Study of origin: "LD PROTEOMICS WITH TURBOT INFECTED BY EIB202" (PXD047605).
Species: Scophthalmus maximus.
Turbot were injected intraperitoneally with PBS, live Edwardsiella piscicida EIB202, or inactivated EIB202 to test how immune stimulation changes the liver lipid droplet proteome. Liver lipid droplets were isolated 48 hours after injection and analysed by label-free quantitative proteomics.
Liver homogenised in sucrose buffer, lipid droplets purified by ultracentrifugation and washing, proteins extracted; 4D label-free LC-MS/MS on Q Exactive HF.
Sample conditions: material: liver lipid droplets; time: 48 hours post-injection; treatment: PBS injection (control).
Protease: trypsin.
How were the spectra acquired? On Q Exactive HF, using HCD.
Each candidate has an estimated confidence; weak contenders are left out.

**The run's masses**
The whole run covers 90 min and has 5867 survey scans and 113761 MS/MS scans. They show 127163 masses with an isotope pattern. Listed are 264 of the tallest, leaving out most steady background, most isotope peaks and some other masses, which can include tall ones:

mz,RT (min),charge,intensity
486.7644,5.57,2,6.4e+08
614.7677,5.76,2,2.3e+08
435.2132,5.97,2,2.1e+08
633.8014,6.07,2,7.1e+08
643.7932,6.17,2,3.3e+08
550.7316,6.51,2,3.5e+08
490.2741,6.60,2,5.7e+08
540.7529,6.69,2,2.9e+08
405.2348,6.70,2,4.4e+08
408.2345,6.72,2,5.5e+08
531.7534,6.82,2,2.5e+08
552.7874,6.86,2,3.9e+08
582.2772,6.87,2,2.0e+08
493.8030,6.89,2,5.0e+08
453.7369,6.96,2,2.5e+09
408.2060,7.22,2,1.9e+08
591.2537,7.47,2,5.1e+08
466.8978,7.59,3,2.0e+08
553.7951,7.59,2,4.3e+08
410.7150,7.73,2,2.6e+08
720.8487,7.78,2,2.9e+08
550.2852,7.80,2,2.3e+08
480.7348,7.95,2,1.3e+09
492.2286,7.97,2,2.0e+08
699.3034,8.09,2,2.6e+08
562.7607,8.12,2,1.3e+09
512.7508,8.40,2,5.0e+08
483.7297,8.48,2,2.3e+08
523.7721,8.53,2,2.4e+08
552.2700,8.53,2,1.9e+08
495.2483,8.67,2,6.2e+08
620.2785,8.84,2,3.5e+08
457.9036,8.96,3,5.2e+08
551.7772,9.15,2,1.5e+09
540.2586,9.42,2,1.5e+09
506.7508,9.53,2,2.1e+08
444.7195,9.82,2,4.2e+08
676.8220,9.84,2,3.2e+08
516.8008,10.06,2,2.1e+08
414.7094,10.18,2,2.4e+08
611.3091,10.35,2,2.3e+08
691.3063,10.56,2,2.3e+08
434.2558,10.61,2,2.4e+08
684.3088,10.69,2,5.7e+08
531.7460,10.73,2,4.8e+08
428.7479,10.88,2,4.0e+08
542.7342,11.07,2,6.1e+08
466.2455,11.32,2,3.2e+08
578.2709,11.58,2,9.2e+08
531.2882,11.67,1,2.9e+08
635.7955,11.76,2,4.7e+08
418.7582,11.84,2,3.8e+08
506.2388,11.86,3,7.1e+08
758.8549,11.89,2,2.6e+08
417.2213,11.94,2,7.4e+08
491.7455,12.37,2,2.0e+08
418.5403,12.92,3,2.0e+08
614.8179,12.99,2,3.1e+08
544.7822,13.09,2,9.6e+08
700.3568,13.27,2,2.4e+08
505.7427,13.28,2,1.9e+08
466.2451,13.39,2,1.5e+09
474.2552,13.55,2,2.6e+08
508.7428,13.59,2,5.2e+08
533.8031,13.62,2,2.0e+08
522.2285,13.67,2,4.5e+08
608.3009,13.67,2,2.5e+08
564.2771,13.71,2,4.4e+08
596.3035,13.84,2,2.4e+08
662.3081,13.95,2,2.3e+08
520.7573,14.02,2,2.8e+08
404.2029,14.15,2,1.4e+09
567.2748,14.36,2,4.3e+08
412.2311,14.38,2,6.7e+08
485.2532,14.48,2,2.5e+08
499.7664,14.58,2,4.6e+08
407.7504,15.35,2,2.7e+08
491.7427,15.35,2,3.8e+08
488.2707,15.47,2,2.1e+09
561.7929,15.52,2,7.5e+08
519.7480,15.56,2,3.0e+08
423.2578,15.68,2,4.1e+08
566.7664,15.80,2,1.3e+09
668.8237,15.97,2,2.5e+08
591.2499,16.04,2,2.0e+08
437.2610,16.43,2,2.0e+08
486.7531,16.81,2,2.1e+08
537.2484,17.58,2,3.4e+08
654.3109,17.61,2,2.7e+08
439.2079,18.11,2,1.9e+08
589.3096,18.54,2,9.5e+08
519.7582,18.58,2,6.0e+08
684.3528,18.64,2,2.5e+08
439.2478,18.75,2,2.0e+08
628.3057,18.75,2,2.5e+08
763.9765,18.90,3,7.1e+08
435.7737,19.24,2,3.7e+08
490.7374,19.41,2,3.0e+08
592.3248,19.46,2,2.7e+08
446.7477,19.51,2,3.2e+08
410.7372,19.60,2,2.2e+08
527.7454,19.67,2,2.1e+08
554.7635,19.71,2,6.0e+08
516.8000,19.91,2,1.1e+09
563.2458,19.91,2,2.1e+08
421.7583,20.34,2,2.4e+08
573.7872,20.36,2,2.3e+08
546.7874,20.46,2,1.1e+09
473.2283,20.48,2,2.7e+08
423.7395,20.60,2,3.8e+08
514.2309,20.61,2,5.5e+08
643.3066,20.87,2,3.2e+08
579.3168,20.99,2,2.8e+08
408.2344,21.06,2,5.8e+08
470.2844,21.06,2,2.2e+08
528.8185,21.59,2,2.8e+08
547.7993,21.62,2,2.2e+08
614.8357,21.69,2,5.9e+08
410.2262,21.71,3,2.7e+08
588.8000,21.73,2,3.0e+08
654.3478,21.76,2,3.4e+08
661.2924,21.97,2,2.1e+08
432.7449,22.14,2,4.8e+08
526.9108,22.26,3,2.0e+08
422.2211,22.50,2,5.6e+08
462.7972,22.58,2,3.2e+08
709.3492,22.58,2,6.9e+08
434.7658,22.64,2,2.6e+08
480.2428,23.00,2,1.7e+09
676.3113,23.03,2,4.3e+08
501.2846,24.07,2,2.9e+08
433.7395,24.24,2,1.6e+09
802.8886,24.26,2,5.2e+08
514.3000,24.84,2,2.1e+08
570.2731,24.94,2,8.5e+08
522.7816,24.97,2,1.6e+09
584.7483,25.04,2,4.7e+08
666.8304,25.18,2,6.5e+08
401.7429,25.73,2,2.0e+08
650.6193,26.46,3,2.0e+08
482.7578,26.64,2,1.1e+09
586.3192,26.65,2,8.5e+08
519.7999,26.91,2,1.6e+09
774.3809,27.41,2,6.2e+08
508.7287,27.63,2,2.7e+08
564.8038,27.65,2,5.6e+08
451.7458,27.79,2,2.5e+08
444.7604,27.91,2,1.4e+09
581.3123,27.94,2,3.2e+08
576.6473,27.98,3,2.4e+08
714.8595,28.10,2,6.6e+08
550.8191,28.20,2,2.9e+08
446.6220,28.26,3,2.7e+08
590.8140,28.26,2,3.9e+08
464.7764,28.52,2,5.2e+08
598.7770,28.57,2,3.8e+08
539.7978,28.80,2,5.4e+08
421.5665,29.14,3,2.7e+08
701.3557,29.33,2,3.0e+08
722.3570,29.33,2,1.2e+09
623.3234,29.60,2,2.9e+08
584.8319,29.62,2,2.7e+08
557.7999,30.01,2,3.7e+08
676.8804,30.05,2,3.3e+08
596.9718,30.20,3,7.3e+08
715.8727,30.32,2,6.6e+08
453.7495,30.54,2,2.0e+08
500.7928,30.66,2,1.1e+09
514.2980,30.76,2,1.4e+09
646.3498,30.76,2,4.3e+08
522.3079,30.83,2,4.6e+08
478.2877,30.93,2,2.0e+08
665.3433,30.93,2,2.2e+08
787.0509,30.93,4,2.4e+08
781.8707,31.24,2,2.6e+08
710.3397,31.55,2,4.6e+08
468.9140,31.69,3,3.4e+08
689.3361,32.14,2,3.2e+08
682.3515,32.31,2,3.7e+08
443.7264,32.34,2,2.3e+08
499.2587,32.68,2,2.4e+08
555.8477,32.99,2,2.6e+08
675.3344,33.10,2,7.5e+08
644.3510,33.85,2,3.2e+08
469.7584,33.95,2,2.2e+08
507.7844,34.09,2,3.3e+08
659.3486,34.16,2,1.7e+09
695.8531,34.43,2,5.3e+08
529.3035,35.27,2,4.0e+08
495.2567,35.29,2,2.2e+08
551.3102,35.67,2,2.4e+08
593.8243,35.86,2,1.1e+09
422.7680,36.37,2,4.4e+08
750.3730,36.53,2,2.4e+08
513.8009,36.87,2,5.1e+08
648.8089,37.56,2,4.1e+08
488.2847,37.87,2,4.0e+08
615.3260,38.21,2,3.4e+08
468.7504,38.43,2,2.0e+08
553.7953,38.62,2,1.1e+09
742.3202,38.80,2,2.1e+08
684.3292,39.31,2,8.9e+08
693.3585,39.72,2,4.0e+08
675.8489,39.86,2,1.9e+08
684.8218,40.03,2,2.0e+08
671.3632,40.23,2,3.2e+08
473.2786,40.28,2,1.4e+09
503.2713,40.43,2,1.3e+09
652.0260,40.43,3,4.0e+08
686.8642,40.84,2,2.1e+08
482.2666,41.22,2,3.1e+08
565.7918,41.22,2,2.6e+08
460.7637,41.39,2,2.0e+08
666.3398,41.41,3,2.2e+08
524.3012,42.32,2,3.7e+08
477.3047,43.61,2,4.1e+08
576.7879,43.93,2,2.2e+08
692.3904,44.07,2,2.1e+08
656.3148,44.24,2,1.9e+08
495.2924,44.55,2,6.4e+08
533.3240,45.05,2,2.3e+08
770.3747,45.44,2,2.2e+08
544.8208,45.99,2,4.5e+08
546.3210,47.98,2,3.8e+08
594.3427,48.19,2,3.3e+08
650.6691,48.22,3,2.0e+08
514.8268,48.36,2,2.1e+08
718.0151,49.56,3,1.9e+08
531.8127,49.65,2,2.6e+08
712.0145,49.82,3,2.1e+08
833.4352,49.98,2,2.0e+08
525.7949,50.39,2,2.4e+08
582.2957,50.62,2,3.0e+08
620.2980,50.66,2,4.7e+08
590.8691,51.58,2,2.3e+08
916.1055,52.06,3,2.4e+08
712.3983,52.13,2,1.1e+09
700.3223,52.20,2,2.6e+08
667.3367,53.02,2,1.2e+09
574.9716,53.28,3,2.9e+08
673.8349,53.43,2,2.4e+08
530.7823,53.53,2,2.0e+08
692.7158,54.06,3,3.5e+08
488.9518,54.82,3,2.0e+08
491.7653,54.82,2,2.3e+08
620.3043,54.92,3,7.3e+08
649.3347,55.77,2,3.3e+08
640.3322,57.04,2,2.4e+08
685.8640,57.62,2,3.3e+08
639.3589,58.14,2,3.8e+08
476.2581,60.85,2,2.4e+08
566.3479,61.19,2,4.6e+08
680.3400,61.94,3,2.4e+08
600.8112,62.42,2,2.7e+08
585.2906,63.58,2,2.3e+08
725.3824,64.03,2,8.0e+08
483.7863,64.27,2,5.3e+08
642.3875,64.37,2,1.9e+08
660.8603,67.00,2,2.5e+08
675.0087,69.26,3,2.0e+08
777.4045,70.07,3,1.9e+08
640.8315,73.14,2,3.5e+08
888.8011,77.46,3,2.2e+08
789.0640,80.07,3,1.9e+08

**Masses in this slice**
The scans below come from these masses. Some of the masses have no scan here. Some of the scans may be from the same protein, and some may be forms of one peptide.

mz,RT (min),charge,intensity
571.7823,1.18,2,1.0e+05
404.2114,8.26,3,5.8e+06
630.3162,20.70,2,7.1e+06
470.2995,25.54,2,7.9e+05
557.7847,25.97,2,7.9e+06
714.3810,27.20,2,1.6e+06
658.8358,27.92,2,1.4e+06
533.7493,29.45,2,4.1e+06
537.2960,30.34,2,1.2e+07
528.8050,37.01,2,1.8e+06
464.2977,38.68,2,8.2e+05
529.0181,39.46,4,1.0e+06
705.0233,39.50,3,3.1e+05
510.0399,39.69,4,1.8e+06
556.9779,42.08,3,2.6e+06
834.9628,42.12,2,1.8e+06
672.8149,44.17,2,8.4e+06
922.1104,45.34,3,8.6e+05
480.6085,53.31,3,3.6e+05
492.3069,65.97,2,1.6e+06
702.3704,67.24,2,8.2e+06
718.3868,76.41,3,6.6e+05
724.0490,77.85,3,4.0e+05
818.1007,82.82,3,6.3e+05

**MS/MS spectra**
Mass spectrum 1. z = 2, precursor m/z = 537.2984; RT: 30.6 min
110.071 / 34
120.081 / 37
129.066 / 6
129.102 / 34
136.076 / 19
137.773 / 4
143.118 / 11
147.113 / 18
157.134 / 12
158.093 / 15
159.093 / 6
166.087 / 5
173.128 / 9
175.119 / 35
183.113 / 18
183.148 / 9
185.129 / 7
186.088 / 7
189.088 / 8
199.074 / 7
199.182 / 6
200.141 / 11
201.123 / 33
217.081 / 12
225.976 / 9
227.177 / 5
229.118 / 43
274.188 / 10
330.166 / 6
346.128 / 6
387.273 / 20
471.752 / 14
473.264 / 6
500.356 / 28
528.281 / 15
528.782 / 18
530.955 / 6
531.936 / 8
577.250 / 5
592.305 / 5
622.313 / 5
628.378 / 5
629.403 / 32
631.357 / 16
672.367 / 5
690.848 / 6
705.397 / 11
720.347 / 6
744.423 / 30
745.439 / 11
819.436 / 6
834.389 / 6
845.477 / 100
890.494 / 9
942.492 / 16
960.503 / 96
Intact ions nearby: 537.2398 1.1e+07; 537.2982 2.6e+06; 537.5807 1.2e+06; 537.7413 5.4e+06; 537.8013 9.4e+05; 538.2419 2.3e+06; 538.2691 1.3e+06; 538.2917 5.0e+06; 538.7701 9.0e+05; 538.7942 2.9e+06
Sequence: IDTDEIIVR
Estimated confidence: confident
Could also be: none
Protein: non-specific serine/threonine protein kinase (F2P81_012647, A0A6A4SQ80)
Ion assignments: y1-NH3 = 158.093; y1 = 175.119; internal DT-CO = 189.088; internal DT-H2O = 199.074; internal II-CO = 199.182; a2 = 201.123; internal DT = 217.081; internal II = 227.177; b2 = 229.118; y2 = 274.188; b3 = 330.166; internal TDE = 346.128; y3 = 387.273; y8-H2O^2 = 471.752; y4 = 500.356; prec-NH3^2 = 528.782; y5 = 629.403; y6 = 744.423; y7 = 845.477; y8-H2O = 942.492; y8 = 960.503

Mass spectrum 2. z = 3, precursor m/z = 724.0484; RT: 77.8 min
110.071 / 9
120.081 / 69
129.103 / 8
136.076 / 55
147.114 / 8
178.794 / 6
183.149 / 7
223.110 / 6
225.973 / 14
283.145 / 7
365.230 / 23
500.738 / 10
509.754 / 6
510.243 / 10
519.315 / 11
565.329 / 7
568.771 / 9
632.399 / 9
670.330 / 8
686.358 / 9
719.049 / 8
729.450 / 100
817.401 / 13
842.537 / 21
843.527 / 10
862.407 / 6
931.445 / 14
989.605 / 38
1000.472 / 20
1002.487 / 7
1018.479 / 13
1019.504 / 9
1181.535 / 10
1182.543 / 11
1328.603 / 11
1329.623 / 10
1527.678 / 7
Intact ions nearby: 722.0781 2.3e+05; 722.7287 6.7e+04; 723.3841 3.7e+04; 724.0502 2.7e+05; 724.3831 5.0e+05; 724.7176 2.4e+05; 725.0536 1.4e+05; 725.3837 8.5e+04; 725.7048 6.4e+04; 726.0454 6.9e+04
Sequence: NTHLGFFNSYFLPLASTLK
Estimated confidence: confident
Could also be: none
Protein: Putative RRP12-like protein (SMAX5B_018012, A0A2U9CBU0)
Ion assignments: Imm-H = 110.071; Imm-F = 120.081; y1-H2O = 129.103; Imm-Y = 136.076; y1 = 147.114; y7^2 = 365.230; b9-H2O^2 = 500.738; y5 = 519.315; y6 = 632.399; b6 = 670.330; y7 = 729.450; b7 = 817.401; y8 = 842.537; b8 = 931.445; y9 = 989.605; b9-H2O = 1000.472; b9 = 1018.479; b10 = 1181.535; b10 13C = 1182.543; b11 = 1328.603

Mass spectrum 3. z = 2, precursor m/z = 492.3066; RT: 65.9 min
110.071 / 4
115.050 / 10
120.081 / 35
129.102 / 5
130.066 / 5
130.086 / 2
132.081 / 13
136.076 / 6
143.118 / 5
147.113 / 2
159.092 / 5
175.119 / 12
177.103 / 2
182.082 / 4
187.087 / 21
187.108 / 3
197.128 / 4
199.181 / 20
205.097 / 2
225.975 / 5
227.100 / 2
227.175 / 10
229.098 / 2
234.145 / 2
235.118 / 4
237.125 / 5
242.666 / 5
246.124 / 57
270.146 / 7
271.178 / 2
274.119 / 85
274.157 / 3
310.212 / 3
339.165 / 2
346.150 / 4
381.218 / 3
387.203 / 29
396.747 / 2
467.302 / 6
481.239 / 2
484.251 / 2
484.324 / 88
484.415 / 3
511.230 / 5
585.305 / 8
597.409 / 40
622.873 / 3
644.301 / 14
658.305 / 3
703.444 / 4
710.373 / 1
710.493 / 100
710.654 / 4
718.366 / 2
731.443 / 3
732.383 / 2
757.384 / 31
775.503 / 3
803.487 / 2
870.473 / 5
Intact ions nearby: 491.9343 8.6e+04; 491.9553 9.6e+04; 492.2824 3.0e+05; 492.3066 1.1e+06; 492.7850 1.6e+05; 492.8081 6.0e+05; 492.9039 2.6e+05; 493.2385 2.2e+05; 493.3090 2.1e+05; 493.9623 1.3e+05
Sequence: SWLIPVIR
Estimated confidence: fairly confident
Could also be: none
Protein: Putative RRP12-like protein (SMAX5B_018012, A0A2U9CBU0)
Ion assignments: Imm-W = 159.092; y1 = 175.119; internal PV = 197.128; internal LI-CO = 199.181; internal LI = 227.175; y4^2 = 242.666; a2 = 246.124; y2-NH3 = 271.178; b2 = 274.119; internal IPV = 310.212; b3 = 387.203; y4-NH3 = 467.302; y4 = 484.324; y5 = 597.409; y6 = 710.493

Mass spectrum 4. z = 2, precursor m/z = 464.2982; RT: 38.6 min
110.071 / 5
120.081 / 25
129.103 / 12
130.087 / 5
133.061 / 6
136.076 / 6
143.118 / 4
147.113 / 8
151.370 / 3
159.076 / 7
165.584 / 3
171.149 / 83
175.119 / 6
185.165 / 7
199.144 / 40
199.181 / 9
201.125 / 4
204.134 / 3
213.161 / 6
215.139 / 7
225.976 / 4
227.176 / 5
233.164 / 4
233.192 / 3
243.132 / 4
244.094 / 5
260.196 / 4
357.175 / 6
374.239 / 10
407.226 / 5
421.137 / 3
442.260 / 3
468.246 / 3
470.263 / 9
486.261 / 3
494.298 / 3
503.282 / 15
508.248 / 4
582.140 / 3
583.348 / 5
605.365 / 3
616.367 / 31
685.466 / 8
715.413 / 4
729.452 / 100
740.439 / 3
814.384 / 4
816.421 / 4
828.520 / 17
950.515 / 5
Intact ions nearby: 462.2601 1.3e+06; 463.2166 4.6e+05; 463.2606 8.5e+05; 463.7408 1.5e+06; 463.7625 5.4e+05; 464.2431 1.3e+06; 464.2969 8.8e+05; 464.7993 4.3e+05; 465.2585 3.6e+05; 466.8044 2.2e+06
Sequence: VVLLENLK
Estimated confidence: confident
Could also be: none
Protein: Putative RRP12-like protein (SMAX5B_018012, A0A2U9CBU0)
Ion assignments: y1-H2O = 129.103; y1-NH3 = 130.087; y1 = 147.113; a2 = 171.149; internal VL-CO = 185.165; b2 = 199.144; internal LL-CO = 199.181; internal VL = 213.161; internal LE-CO = 215.139; internal LL = 227.176; internal LE = 243.132; internal EN = 244.094; y2 = 260.196; internal LEN = 357.175; y3 = 374.239; internal LLEN = 470.263; y4-NH3 = 486.261; y4 = 503.282; y5 = 616.367; y6 = 729.452; y7 = 828.520

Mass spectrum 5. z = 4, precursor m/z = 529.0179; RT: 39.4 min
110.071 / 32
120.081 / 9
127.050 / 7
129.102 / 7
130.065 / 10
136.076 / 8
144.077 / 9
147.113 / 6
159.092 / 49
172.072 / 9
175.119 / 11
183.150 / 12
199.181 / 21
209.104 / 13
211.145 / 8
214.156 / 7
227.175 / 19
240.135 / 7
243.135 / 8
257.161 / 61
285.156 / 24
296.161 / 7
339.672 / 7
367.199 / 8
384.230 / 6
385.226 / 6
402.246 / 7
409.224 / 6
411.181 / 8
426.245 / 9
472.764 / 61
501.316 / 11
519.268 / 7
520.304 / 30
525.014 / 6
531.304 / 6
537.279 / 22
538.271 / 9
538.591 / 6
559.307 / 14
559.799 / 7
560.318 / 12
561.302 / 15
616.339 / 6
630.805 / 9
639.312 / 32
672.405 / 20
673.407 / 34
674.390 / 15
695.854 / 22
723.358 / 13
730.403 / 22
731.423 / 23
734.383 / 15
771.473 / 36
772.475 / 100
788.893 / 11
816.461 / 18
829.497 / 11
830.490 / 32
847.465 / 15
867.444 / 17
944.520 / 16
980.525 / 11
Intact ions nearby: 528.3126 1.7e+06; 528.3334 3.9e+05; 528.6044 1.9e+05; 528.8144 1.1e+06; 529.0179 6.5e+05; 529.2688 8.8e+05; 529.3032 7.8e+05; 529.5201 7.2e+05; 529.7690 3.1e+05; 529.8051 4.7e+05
Sequence: HALSQWLC(+57.02)HLHNDVNIR
Estimated confidence: confident
Could also be: none
Protein: Sulfhydryl oxidase (GFER, A0A2U9CSL6)
Ion assignments: Imm-H = 110.071; Imm-W = 159.092; y1 = 175.119; b2 = 209.104; y3 = 402.246; b4 = 409.224; internal LC(+57.02)H = 411.181; y4 = 501.316; b5-H2O = 519.268; b5 = 537.279; y5 = 616.339; y10-NH3^2 = 630.805; y10^2 = 639.312; y11^2 = 695.854; b6 = 723.358; y12^2 = 788.893; y7 = 867.444; y8 = 980.525

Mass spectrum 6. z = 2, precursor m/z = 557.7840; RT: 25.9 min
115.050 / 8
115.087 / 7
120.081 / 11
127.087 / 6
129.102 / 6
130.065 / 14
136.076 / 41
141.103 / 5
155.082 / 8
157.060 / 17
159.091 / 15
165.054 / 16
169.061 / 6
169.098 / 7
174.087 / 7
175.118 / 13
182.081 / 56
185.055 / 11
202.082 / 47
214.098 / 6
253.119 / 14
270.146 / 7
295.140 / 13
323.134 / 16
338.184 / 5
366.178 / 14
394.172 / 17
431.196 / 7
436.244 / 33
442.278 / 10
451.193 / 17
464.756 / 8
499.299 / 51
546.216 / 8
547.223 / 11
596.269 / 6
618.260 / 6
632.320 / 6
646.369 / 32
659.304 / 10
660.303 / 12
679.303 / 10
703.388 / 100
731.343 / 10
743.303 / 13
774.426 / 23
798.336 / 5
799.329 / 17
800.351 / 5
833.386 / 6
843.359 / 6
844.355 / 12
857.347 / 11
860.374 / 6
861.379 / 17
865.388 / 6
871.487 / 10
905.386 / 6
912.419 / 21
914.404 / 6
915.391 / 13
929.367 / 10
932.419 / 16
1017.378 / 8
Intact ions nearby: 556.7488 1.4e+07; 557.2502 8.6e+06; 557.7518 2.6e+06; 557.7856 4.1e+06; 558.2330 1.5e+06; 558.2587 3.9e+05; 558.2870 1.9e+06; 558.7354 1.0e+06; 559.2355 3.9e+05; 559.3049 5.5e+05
Sequence: EGGPAGFGGPLR
Estimated confidence: confident
Could also be: none
Protein: non-specific serine/threonine protein kinase (F2P81_012647, A0A6A4SQ80)
Ion assignments: Imm-F = 120.081; b2-H2O = 169.061; y1 = 175.118; b4-H2O = 323.134; b5-H2O = 394.172; y9^2 = 436.244; y4 = 442.278; b6-H2O = 451.193; y10^2 = 464.756; y5 = 499.299; y6 = 646.369; y7 = 703.388; y8 = 774.426; y9 = 871.487

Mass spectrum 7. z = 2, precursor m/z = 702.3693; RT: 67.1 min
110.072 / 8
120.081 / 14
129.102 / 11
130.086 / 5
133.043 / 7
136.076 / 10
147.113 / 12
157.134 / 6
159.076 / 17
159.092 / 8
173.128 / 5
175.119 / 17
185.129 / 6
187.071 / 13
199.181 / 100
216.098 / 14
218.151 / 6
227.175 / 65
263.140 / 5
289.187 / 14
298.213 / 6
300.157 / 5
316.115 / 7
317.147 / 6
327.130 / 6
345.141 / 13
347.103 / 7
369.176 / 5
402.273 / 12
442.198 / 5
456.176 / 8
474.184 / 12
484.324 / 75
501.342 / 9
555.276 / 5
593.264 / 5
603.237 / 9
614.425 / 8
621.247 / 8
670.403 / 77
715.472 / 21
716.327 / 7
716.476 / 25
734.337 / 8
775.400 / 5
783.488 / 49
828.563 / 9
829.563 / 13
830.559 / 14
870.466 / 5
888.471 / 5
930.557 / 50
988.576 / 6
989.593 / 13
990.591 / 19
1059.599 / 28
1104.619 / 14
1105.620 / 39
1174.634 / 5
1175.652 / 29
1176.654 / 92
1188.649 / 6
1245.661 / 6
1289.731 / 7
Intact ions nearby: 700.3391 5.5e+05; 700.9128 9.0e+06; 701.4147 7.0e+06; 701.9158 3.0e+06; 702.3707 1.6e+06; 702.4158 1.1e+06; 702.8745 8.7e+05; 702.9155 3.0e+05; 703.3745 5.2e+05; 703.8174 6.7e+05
Sequence: TGGEEFLWPVIR
Estimated confidence: confident
Could also be: none
Protein: non-specific serine/threonine protein kinase (F2P81_012647, A0A6A4SQ80)
Ion assignments: Imm-F = 120.081; b2 = 159.076; Imm-W = 159.092; y1 = 175.119; b3 = 216.098; internal GEE = 316.115; a4 = 317.147; b4-H2O = 327.130; b4 = 345.141; b5-H2O = 456.176; b5 = 474.184; y4 = 484.324; b6-H2O = 603.237; b6 = 621.247; y5 = 670.403; b7-H2O = 716.327; b7 = 734.337; y6 = 783.488; y7 = 930.557; y8 = 1059.599; y9 = 1188.649; y10 = 1245.661
Further peaks fit a co-eluting peptide: LLADC(+57.02)LTIVIAAK, charge 2, m/z 700.91; its peaks: y1 = 147.113; y2 = 218.151; b2 = 227.175; y3 = 289.187; b3 = 298.213; y4 = 402.273; y5 = 501.342; y6 = 614.425; y7 = 715.472

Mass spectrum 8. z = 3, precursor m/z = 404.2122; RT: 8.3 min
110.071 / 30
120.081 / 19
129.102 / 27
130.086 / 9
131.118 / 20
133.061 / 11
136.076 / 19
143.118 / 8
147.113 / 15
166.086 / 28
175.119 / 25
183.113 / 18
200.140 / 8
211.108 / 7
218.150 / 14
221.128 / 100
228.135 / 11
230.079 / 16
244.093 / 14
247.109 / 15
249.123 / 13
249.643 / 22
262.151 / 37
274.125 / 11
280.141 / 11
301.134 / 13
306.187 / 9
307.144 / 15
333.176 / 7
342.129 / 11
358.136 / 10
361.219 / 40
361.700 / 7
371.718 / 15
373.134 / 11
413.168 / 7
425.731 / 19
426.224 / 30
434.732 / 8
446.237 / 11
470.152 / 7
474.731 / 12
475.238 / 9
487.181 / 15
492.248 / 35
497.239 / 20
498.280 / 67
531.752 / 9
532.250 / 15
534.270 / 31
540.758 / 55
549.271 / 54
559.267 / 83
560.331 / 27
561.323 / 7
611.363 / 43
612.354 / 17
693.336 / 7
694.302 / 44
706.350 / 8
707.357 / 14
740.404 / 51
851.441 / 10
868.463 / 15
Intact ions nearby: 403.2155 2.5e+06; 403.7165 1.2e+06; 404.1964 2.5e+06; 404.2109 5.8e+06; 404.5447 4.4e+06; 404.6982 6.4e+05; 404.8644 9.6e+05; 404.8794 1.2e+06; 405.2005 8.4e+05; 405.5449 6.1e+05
Sequence: INDQEIHVSR
Estimated confidence: confident
Could also be: none
Protein: non-specific serine/threonine protein kinase (F2P81_012647, A0A6A4SQ80)
Ion assignments: Imm-H = 110.071; y1 = 175.119; a2 = 200.140; b2-NH3 = 211.108; b2 = 228.135; internal ND = 230.079; internal DQ = 244.093; y4^2 = 249.643; y2 = 262.151; y5^2 = 306.187; internal NDQ = 358.136; y3 = 361.219; y6-H2O^2 = 361.700; internal DQE = 373.134; y7-H2O^2 = 425.731; y7-NH3^2 = 426.224; y7^2 = 434.732; b8^2 = 475.238; internal NDQE = 487.181; y8^2 = 492.248; y4 = 498.280; y9-NH3^2 = 540.758; y9^2 = 549.271; y5 = 611.363; y6 = 740.404; y7-NH3 = 851.441; y7 = 868.463

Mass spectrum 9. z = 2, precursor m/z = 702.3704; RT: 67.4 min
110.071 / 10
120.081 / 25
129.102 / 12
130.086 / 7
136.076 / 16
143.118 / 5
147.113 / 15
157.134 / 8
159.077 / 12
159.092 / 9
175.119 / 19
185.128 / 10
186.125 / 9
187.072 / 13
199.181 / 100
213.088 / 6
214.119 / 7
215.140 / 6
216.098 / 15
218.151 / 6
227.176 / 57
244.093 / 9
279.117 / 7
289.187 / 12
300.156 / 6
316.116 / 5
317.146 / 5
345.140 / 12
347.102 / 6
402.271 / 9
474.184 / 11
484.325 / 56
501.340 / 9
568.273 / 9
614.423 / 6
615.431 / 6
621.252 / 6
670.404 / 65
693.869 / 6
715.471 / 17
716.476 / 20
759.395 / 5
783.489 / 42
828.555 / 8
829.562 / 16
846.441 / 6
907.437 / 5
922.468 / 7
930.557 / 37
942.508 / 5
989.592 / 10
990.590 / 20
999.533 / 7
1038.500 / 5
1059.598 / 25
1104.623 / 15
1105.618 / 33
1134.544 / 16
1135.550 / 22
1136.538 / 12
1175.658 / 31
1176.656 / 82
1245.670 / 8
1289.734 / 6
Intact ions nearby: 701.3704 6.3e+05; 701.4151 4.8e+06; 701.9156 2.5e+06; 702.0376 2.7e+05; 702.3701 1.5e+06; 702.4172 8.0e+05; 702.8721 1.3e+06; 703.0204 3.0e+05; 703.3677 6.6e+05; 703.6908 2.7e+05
Same precursor as scan 7 and at about the same time. Recurring here: that scan's b6, y1, y4, y5, y6, y7, y8 and y10.
Sequence: TGGEEFLWPVIR
Estimated confidence: confident
Could also be: none
Protein: non-specific serine/threonine protein kinase (F2P81_012647, A0A6A4SQ80)
Ion assignments: Imm-F = 120.081; b2 = 159.077; Imm-W = 159.092; y1 = 175.119; b3 = 216.098; internal GGE = 244.093; internal GEE = 316.116; a4 = 317.146; b4 = 345.140; b5 = 474.184; y4 = 484.325; b6 = 621.252; y5 = 670.404; y6 = 783.489; y7 = 930.557; y8 = 1059.598; y10 = 1245.670
Further peaks fit a co-eluting peptide: LLADC(+57.02)LTIVIAAK, charge 2, m/z 700.91; its peaks: y1 = 147.113; y2 = 218.151; b2 = 227.176; y3 = 289.187; y4 = 402.271; y5 = 501.340; y6 = 614.423; y7 = 715.471; y8 = 828.555

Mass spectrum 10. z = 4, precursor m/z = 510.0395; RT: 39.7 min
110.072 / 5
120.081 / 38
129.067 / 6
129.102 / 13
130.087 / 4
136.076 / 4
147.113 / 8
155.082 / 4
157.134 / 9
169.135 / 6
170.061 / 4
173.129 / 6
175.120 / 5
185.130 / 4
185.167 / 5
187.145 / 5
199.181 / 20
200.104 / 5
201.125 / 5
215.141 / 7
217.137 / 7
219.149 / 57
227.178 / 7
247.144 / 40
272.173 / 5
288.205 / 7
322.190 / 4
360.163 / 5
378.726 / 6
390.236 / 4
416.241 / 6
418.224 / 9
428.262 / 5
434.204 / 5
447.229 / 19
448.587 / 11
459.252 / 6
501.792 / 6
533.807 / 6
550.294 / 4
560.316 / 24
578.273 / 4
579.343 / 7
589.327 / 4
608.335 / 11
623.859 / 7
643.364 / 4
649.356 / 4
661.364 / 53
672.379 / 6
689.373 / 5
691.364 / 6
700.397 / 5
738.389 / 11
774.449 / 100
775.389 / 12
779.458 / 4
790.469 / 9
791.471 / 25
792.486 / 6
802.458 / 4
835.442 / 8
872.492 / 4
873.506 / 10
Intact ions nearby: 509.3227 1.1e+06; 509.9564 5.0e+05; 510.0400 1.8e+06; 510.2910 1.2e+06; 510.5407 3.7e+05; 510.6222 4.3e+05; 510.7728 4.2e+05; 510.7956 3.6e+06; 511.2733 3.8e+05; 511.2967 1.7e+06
Sequence: AHIHLASLQSSLSLGHLPR
Estimated confidence: fairly confident
Could also be: none
Protein: Putative RRP12-like protein (SMAX5B_018012, A0A2U9CBU0)
Ion assignments: Imm-H = 110.072; y1 = 175.120; y2 = 272.173; b3 = 322.190; y7^2 = 390.236; b4 = 459.252; y10^2 = 533.807; y5 = 579.343; b17^3 = 589.327; b6 = 643.364; y13-NH3^2 = 689.373; y7 = 779.458

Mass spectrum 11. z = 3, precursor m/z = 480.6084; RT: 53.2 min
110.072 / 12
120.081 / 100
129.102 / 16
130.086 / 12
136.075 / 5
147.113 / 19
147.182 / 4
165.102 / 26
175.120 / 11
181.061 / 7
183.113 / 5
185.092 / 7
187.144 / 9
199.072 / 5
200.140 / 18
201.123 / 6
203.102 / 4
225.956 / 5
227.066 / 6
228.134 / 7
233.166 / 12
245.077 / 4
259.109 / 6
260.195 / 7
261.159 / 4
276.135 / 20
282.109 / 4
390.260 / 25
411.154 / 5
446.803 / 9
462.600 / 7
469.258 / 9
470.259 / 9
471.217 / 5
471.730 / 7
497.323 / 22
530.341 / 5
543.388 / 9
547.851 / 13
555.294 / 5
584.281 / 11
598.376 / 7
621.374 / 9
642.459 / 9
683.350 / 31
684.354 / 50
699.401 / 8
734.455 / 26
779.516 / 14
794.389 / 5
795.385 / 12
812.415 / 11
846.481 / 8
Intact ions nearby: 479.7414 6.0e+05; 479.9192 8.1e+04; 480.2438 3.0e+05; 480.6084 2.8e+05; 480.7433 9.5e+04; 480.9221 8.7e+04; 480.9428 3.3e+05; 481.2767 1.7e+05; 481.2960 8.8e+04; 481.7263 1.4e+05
Sequence: EDTTTLHVLGLLK
Estimated confidence: confident
Could also be: none
Protein: Putative RRP12-like protein (SMAX5B_018012, A0A2U9CBU0)
Ion assignments: Imm-H = 110.072; y1-H2O = 129.102; y1-NH3 = 130.086; y1 = 147.113; y3^2 = 187.144; b2-H2O = 227.066; b2 = 245.077; y2 = 260.195; y7^2 = 390.260; y8^2 = 446.803; y9^2 = 497.323; y5 = 543.388; y10^2 = 547.851; y11^2 = 598.376; y6 = 642.459; y7 = 779.516

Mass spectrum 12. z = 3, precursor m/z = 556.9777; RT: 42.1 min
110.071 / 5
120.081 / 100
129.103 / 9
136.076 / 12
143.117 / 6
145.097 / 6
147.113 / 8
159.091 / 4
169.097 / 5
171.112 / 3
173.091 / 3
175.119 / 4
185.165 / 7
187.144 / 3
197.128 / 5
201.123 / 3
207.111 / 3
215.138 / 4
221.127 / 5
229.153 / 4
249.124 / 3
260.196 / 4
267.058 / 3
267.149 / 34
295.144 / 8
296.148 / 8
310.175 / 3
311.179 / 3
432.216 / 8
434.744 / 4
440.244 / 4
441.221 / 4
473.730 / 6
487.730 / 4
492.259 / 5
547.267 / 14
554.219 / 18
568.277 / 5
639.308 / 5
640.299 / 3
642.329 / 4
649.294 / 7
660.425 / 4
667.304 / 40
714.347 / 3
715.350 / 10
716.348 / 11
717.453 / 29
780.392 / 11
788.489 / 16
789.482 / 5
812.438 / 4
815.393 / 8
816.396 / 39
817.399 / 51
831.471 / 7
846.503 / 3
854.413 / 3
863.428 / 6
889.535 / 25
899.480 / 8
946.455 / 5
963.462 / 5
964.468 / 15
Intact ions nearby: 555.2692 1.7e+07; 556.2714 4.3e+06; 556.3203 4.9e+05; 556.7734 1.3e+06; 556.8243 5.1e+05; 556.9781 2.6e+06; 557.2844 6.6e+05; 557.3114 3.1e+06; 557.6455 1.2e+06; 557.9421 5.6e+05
Sequence: HTGEEIITAGSLTVIK
Estimated confidence: confident
Could also be: none
Protein: non-specific serine/threonine protein kinase (F2P81_012647, A0A6A4SQ80)
Ion assignments: Imm-H = 110.071; y1-H2O = 129.103; y1 = 147.113; y2 = 260.196; b8-H2O^2 = 432.216; b8^2 = 441.221; b5 = 554.219; a6 = 639.308; b6-H2O = 649.294; y6 = 660.425; b6 = 667.304; y7 = 717.453; b7 = 780.392; y8 = 788.489; b8-H2O = 863.428; y9 = 889.535

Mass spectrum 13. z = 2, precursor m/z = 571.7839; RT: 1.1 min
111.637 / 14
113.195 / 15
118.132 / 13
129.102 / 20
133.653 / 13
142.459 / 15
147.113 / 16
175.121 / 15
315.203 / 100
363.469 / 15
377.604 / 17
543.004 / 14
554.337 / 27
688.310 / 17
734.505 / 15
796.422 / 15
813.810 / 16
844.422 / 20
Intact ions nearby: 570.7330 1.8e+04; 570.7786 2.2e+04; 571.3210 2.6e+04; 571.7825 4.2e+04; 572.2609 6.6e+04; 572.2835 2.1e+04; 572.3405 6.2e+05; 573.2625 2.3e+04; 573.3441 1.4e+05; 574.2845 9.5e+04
Sequence: no peptide assigned

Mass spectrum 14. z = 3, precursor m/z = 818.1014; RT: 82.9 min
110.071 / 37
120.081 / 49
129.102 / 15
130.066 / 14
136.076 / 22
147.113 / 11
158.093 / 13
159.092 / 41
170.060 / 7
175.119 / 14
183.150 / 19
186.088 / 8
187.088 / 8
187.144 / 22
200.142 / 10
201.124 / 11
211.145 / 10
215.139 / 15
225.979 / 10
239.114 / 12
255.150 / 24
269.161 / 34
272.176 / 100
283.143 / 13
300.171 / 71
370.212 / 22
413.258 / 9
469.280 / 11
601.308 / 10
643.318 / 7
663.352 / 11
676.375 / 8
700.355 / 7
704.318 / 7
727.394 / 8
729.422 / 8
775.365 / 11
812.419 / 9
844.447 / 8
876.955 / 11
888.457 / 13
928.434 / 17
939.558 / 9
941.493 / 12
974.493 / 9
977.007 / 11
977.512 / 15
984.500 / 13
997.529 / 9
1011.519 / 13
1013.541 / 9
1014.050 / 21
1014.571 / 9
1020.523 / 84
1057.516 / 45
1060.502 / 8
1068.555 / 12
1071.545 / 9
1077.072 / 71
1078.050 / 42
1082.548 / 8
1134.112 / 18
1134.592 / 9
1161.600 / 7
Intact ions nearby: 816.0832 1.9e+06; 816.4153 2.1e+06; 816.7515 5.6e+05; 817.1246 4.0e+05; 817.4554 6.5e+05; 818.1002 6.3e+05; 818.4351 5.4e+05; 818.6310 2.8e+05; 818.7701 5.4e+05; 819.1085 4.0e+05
Sequence: WLISAEDALQRPLDDFIVTHL
Estimated confidence: confident
Could also be: none
Protein: non-specific serine/threonine protein kinase (F2P81_012647, A0A6A4SQ80)
Ion assignments: Imm-H = 110.071; Imm-F = 120.081; Imm-W = 159.092; internal PL-CO = 183.150; internal IS = 201.124; internal PL = 211.145; internal TH = 239.114; y2 = 269.161; a2 = 272.176; b2 = 300.171; y3 = 370.212; b3 = 413.258; y4 = 469.280; y11^2 = 663.352; b6 = 700.355; y12^2 = 727.394; y6 = 729.422; prec-NH3^3 = 812.419; y7 = 844.447; y15^2 = 876.955; y16^2 = 941.493; y17^2 = 977.007; y17^2 13C = 977.512; y18-H2O^2 = 1011.519; y18^2 = 1020.523; y19-NH3^2 = 1068.555; y19^2 = 1077.072

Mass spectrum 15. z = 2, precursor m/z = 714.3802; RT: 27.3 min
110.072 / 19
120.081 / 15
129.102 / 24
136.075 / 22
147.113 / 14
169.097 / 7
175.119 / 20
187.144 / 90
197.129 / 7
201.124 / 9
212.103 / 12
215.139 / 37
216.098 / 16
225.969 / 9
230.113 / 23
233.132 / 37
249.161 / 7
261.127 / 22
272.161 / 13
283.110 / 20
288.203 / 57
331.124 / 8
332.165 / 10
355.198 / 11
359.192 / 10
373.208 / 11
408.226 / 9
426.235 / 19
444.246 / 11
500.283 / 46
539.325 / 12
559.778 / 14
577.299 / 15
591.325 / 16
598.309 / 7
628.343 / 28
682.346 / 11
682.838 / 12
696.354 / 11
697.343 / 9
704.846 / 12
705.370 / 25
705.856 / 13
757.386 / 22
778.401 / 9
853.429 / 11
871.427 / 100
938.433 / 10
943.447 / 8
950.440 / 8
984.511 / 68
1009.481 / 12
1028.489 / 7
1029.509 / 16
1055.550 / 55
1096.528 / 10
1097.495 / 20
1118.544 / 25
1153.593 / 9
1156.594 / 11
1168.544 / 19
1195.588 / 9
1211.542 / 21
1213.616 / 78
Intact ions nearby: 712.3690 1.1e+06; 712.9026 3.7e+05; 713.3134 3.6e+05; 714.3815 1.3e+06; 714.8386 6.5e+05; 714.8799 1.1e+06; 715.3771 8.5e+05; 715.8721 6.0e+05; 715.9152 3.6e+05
Sequence: TLGTAINEQPDLR
Estimated confidence: confident
Could also be: none
Protein: Putative RRP12-like protein (SMAX5B_018012, A0A2U9CBU0)
Ion assignments: y1 = 175.119; a2 = 187.144; b2-H2O = 197.129; internal GTA-H2O = 212.103; b2 = 215.139; internal GTA = 230.113; b3 = 272.161; y2 = 288.203; b4-H2O = 355.198; b4 = 373.208; b5-H2O = 426.235; b5 = 444.246; y4 = 500.283; b6-H2O = 539.325; y11-H2O^2 = 598.309; y5 = 628.343; prec-H2O^2 = 705.370; y6 = 757.386; y7 = 871.427; y8 = 984.511; y9 = 1055.550; y10 = 1156.594; y11 = 1213.616

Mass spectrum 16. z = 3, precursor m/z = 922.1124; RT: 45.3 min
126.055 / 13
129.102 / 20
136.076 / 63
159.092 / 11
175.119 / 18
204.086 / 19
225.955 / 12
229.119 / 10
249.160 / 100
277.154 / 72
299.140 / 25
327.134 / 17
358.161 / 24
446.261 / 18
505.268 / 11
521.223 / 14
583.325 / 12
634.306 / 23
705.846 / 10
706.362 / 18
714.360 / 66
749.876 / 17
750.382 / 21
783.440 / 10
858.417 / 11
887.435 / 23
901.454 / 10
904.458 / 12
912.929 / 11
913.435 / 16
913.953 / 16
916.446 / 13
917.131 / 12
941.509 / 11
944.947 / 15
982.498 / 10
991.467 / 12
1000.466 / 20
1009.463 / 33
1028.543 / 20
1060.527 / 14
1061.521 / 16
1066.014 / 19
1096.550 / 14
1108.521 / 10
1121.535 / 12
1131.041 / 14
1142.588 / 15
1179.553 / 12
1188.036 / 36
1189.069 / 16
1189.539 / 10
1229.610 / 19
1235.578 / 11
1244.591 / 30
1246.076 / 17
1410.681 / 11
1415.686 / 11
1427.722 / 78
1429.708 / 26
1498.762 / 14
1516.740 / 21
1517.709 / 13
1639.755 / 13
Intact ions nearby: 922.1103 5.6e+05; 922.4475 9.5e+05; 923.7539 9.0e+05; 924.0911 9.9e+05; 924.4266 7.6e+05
Sequence: LYLDELEDSSTAPTSNSSASLHGLEK
Estimated confidence: confident
Could also be: none
Protein: Golgi-associated PDZ and coiled-coil motif-containing protein (F2P81_024021, A0A6A4RWB6)
Ion assignments: y1-H2O = 129.102; Imm-Y = 136.076; internal LD = 229.119; a2 = 249.160; b2 = 277.154; internal LDE = 358.161; y4 = 446.261; b4 = 505.268; internal YLDE = 521.223; y5 = 583.325; b5 = 634.306; y14-NH3^2 = 705.846; y14^2 = 714.360; y15^2 = 749.876; y15^2 13C = 750.382; y7 = 783.440; b7-H2O = 858.417; y18^2 = 887.435; prec-NH3^3 = 916.446; y9 = 941.509; y19^2 = 944.947; b8 = 991.467; y20-H2O^2 = 1000.466; y20^2 = 1009.463; y10 = 1028.543; y21^2 = 1066.014; y22-H2O^2 = 1121.535; y11 = 1142.588; b23-H2O^2 = 1179.553; y23^2 = 1188.036; y12 = 1229.610; y24-H2O^2 = 1235.578; y24^2 = 1244.591; y14-NH3 = 1410.681; y14 = 1427.722; y15 = 1498.762; b14-H2O = 1517.709

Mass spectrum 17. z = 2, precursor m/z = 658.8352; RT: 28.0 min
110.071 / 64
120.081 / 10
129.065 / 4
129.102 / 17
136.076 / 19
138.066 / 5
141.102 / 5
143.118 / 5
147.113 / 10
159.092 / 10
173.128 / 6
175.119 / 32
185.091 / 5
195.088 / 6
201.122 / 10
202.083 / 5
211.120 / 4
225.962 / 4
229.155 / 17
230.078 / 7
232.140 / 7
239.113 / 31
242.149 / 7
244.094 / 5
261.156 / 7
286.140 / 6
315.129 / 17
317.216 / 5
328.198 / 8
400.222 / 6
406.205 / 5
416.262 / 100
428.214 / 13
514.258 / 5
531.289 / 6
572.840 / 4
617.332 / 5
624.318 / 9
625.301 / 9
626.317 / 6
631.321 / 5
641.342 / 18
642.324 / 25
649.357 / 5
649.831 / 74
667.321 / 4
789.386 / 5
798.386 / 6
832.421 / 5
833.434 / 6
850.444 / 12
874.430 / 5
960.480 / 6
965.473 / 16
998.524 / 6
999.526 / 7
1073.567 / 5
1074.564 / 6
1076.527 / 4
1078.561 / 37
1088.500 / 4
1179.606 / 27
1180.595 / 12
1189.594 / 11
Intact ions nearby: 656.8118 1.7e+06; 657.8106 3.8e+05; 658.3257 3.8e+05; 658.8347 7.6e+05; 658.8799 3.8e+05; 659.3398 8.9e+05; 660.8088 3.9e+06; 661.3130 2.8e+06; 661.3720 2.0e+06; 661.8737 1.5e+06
Sequence: HTLDSLMLSSGR
Estimated confidence: confident
Could also be: none
Protein: non-specific serine/threonine protein kinase (F2P81_012647, A0A6A4SQ80)
Ion assignments: Imm-H = 110.071; y1 = 175.119; a2 = 211.120; y2 = 232.140; b2 = 239.113; y4 = 406.205; prec-H2O^2 = 649.831; b7 = 798.386; y8 = 850.444; y9 = 965.473; y10 = 1078.561; y11 = 1179.606

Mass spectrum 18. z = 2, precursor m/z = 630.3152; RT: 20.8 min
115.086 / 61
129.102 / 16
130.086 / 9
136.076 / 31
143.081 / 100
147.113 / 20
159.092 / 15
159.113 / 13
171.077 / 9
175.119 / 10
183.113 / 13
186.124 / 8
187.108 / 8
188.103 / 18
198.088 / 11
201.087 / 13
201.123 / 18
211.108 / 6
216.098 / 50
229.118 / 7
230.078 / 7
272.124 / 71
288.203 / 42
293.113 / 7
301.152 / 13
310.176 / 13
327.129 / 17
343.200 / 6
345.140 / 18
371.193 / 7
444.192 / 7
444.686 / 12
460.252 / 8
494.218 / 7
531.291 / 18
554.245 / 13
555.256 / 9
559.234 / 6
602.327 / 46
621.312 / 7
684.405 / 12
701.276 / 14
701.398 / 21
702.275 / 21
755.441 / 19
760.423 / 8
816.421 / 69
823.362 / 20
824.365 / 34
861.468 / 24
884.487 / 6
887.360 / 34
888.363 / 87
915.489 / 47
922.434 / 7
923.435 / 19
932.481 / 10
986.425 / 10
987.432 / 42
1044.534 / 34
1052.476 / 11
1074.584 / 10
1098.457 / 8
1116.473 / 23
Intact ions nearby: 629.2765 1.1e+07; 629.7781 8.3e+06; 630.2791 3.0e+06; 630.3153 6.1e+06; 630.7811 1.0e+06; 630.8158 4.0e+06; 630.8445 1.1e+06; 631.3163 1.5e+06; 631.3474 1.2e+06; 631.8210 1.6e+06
Sequence: NTEVDVAAGDIR
Estimated confidence: confident
Could also be: none
Protein: non-specific serine/threonine protein kinase (F2P81_012647, A0A6A4SQ80)
Ion assignments: y1 = 175.119; a2 = 188.103; b2-H2O = 198.088; b2 = 216.098; y2 = 288.203; b3-H2O = 327.129; b3 = 345.140; y4 = 460.252; y5 = 531.291; b5 = 559.234; y6 = 602.327; prec-H2O^2 = 621.312; y7 = 701.398; y8 = 816.421; y9 = 915.489; y10 = 1044.534
Further peaks fit a co-eluting peptide: AAEVWM(+15.99)DEYK, charge 2, m/z 629.28; its peaks: b2 = 143.081; y1 = 147.113; b3 = 272.124; y2 = 310.176; b4 = 371.193; y4 = 554.245; y5 = 701.276; y6 = 887.360; y7 = 986.425

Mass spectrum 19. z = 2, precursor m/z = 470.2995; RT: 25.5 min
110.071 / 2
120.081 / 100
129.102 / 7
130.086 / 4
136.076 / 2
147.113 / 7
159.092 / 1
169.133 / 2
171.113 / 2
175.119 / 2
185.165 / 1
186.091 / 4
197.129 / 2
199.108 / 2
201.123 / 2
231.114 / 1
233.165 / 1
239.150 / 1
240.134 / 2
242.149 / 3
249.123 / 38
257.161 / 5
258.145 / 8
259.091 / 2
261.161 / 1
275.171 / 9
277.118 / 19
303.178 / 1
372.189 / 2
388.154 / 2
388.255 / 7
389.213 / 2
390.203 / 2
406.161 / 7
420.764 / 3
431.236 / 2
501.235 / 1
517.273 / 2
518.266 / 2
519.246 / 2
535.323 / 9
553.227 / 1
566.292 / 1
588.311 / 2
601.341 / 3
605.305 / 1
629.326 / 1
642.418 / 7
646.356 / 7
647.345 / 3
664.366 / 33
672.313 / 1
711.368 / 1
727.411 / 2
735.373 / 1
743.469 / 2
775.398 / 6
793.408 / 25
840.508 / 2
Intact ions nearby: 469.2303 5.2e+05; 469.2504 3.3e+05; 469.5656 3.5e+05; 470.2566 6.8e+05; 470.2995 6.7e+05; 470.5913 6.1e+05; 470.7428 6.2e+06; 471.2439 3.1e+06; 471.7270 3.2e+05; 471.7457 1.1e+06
Sequence: VPTPVLVSK
Estimated confidence: tentative
Could also be: none
Protein: Putative RRP12-like protein (SMAX5B_018012, A0A2U9CBU0), if the peptide is right
Ion assignments: y1-H2O = 129.102; y1-NH3 = 130.086; y1 = 147.113; a2 = 169.133; b2 = 197.129; y8^2 = 420.764; y6 = 642.418; y7 = 743.469; y8 = 840.508
Further peaks fit a co-eluting peptide: FEEFLQK, charge 2, m/z 470.74; its peaks: y2 = 275.171; b2 = 277.118; y3 = 388.255; b3 = 406.161; y4 = 535.323; b4 = 553.227; y5 = 664.366; y6 = 793.408

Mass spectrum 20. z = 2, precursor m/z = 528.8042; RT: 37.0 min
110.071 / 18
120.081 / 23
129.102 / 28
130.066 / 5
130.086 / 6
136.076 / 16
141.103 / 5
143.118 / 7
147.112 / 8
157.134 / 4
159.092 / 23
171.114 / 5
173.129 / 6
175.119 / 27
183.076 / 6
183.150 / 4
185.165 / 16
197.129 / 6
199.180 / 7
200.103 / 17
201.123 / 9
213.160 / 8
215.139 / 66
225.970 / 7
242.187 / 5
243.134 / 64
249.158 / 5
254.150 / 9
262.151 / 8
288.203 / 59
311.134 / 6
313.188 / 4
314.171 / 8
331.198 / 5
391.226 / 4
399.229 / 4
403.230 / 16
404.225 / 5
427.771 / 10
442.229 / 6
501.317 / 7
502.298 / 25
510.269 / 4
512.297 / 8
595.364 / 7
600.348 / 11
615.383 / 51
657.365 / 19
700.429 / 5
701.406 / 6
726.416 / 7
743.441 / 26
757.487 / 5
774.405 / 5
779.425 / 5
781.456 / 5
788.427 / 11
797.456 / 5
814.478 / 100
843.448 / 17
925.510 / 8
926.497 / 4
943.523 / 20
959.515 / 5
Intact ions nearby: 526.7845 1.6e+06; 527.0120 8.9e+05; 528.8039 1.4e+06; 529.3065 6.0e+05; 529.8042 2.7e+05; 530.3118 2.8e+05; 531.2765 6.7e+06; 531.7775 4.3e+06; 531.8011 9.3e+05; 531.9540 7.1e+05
Sequence: LEAQLVDLR
Estimated confidence: confident
Could also be: none
Protein: Golgi-associated PDZ and coiled-coil motif-containing protein (F2P81_024021, A0A6A4RWB6)
Ion assignments: y1 = 175.119; internal LV-CO = 185.165; internal AQ = 200.103; internal LV = 213.160; a2 = 215.139; b2 = 243.134; y2 = 288.203; internal AQL = 313.188; b3 = 314.171; y7-NH3^2 = 399.229; y3 = 403.230; b4 = 442.229; y4 = 502.298; y5 = 615.383; y6-NH3 = 726.416; y6 = 743.441; y7-NH3 = 797.456; y7 = 814.478; y8-H2O = 925.510; y8-NH3 = 926.497; y8 = 943.523

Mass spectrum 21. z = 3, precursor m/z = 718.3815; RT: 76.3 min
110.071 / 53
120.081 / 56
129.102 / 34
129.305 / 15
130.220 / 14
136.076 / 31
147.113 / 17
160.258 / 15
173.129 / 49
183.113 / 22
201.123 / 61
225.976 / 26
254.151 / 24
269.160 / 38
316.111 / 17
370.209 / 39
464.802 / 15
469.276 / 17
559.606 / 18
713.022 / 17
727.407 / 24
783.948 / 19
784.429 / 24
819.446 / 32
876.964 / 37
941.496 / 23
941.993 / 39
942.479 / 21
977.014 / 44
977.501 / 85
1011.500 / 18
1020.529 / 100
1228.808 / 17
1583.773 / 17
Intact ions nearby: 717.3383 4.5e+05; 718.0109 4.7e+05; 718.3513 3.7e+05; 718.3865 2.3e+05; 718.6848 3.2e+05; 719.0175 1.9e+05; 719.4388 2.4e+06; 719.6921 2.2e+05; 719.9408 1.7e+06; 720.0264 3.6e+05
Compared with scan 14, the neutral mass is about 299.16 Da lighter. Recurring here: scan 14's y2, y3, y4, y12^2, y15^2, y16^2, y17^2 and y18^2.
Sequence: ISAEDALQRPLDDFIVTHL
Estimated confidence: confident
Could also be: none
Protein: non-specific serine/threonine protein kinase (F2P81_012647, A0A6A4SQ80)
Ion assignments: Imm-H = 110.071; Imm-F = 120.081; a2 = 173.129; b2-H2O = 183.113; b2 = 201.123; b3-H2O = 254.151; y2 = 269.160; y3 = 370.209; y4 = 469.276; y12^2 = 727.407; y13^2 = 783.948; y14^2 = 819.446; y15^2 = 876.964; y16^2 = 941.496; y16^2 13C = 941.993; y17^2 = 977.014; b18^2 = 1011.500; y18^2 = 1020.529

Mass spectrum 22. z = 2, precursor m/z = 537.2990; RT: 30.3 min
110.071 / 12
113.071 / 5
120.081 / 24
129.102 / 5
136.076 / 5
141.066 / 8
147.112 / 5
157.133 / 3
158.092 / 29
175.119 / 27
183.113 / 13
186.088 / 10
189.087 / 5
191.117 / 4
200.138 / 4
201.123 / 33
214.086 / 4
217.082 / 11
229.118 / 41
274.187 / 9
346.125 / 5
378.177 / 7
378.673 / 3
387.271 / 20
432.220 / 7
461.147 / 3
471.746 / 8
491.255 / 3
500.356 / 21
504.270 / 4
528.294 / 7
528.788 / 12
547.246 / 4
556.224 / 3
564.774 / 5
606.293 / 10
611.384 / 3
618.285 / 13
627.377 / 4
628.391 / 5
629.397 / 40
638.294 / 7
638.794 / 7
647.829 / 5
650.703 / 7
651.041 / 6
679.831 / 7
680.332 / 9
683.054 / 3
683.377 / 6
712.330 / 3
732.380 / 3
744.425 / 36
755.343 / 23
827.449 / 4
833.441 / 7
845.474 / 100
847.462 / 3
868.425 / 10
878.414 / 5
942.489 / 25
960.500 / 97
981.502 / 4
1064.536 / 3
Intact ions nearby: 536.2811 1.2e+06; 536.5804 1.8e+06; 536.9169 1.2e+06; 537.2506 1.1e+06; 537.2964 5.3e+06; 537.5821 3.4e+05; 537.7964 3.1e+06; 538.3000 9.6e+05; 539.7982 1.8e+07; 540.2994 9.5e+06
The same precursor as scan 1 and at about the same time. The peaks in common include that scan's y1, y2, y3, y4, y5, y6, y7 and y8.
Sequence: IDTDEIIVR
Estimated confidence: fairly confident
Could also be: none
Protein: non-specific serine/threonine protein kinase (F2P81_012647, A0A6A4SQ80)
Ion assignments: y1-NH3 = 158.092; y1 = 175.119; internal DT-CO = 189.087; a2 = 201.123; internal DT = 217.082; b2 = 229.118; y2 = 274.187; internal TDE = 346.125; y3 = 387.271; y8-H2O^2 = 471.746; y4 = 500.356; prec-H2O^2 = 528.294; prec-NH3^2 = 528.788; b5-H2O = 556.224; y5-H2O = 611.384; y5 = 629.397; y6 = 744.425; y7 = 845.474; y8-H2O = 942.489; y8 = 960.500
Further peaks fit a co-eluting peptide: NAFM(+15.99)M(+15.99)LIHADQER, charge 3, m/z 536.58; its peaks: b2 = 186.088; y3 = 432.220; y4 = 547.246; y5 = 618.285; y6 = 755.343; y7 = 868.425

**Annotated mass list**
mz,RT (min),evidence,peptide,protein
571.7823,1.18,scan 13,unassigned,-
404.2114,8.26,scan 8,INDQEIHVSR,non-specific serine/threonine protein kinase (A0A6A4SQ80)
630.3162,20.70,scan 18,NTEVDVAAGDIR,non-specific serine/threonine protein kinase (A0A6A4SQ80)
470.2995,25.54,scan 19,VPTPVLVSK (uncertain),"Putative RRP12-like protein (A0A2U9CBU0), if the peptide is right"
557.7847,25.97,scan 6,EGGPAGFGGPLR,non-specific serine/threonine protein kinase (A0A6A4SQ80)
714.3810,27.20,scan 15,TLGTAINEQPDLR,Putative RRP12-like protein (A0A2U9CBU0)
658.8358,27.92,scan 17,HTLDSLMLSSGR,non-specific serine/threonine protein kinase (A0A6A4SQ80)
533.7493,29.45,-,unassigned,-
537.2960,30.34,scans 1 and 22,IDTDEIIVR,non-specific serine/threonine protein kinase (A0A6A4SQ80)
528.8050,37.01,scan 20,LEAQLVDLR,Golgi-associated PDZ and coiled-coil motif-containing protein (A0A6A4RWB6)
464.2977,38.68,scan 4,VVLLENLK,Putative RRP12-like protein (A0A2U9CBU0)
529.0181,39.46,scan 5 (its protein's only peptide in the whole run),HALSQWLC(+57.02)HLHNDVNIR,GFER (rests on one peptide)
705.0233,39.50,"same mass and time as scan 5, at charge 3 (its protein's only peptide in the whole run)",HALSQWLC(+57.02)HLHNDVNIR,GFER (rests on one peptide)
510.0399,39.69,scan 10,AHIHLASLQSSLSLGHLPR,Putative RRP12-like protein (A0A2U9CBU0)
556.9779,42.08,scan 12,HTGEEIITAGSLTVIK,non-specific serine/threonine protein kinase (A0A6A4SQ80)
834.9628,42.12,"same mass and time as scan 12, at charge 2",HTGEEIITAGSLTVIK,non-specific serine/threonine protein kinase (A0A6A4SQ80)
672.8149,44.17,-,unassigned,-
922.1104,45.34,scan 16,LYLDELEDSSTAPTSNSSASLHGLEK,Golgi-associated PDZ and coiled-coil motif-containing protein (A0A6A4RWB6)
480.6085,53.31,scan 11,EDTTTLHVLGLLK,Putative RRP12-like protein (A0A2U9CBU0)
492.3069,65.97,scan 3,SWLIPVIR,Putative RRP12-like protein (A0A2U9CBU0)
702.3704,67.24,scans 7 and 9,TGGEEFLWPVIR,non-specific serine/threonine protein kinase (A0A6A4SQ80)
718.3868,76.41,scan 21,ISAEDALQRPLDDFIVTHL,non-specific serine/threonine protein kinase (A0A6A4SQ80)
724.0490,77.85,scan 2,NTHLGFFNSYFLPLASTLK,Putative RRP12-like protein (A0A2U9CBU0)
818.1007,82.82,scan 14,WLISAEDALQRPLDDFIVTHL,non-specific serine/threonine protein kinase (A0A6A4SQ80)

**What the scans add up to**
- Scans 1, 6, 7, 8, 9, 12, 14, 17, 18, 21 and 22: 9 peptides of non-specific serine/threonine protein kinase (F2P81_012647, A0A6A4SQ80). These scans cover residues 1906-1929, 2017-2025, 2033-2048, 2050-2061, 2069-2080, 2112-2121 and 2138-2158 of its 2158 residues.
- Scans 2, 3, 4, 10, 11 and 15: 6 peptides of Putative RRP12-like protein (SMAX5B_018012, A0A2U9CBU0). These scans cover residues 301-313, 398-416, 569-576, 581-599, 648-660 and 821-828 of its 1287 residues. Scan 19 may belong here too.
- Scans 16 and 20: 2 peptides of Golgi-associated PDZ and coiled-coil motif-containing protein (F2P81_024021, A0A6A4RWB6). These scans cover residues 67-75 and 358-383 of its 417 residues.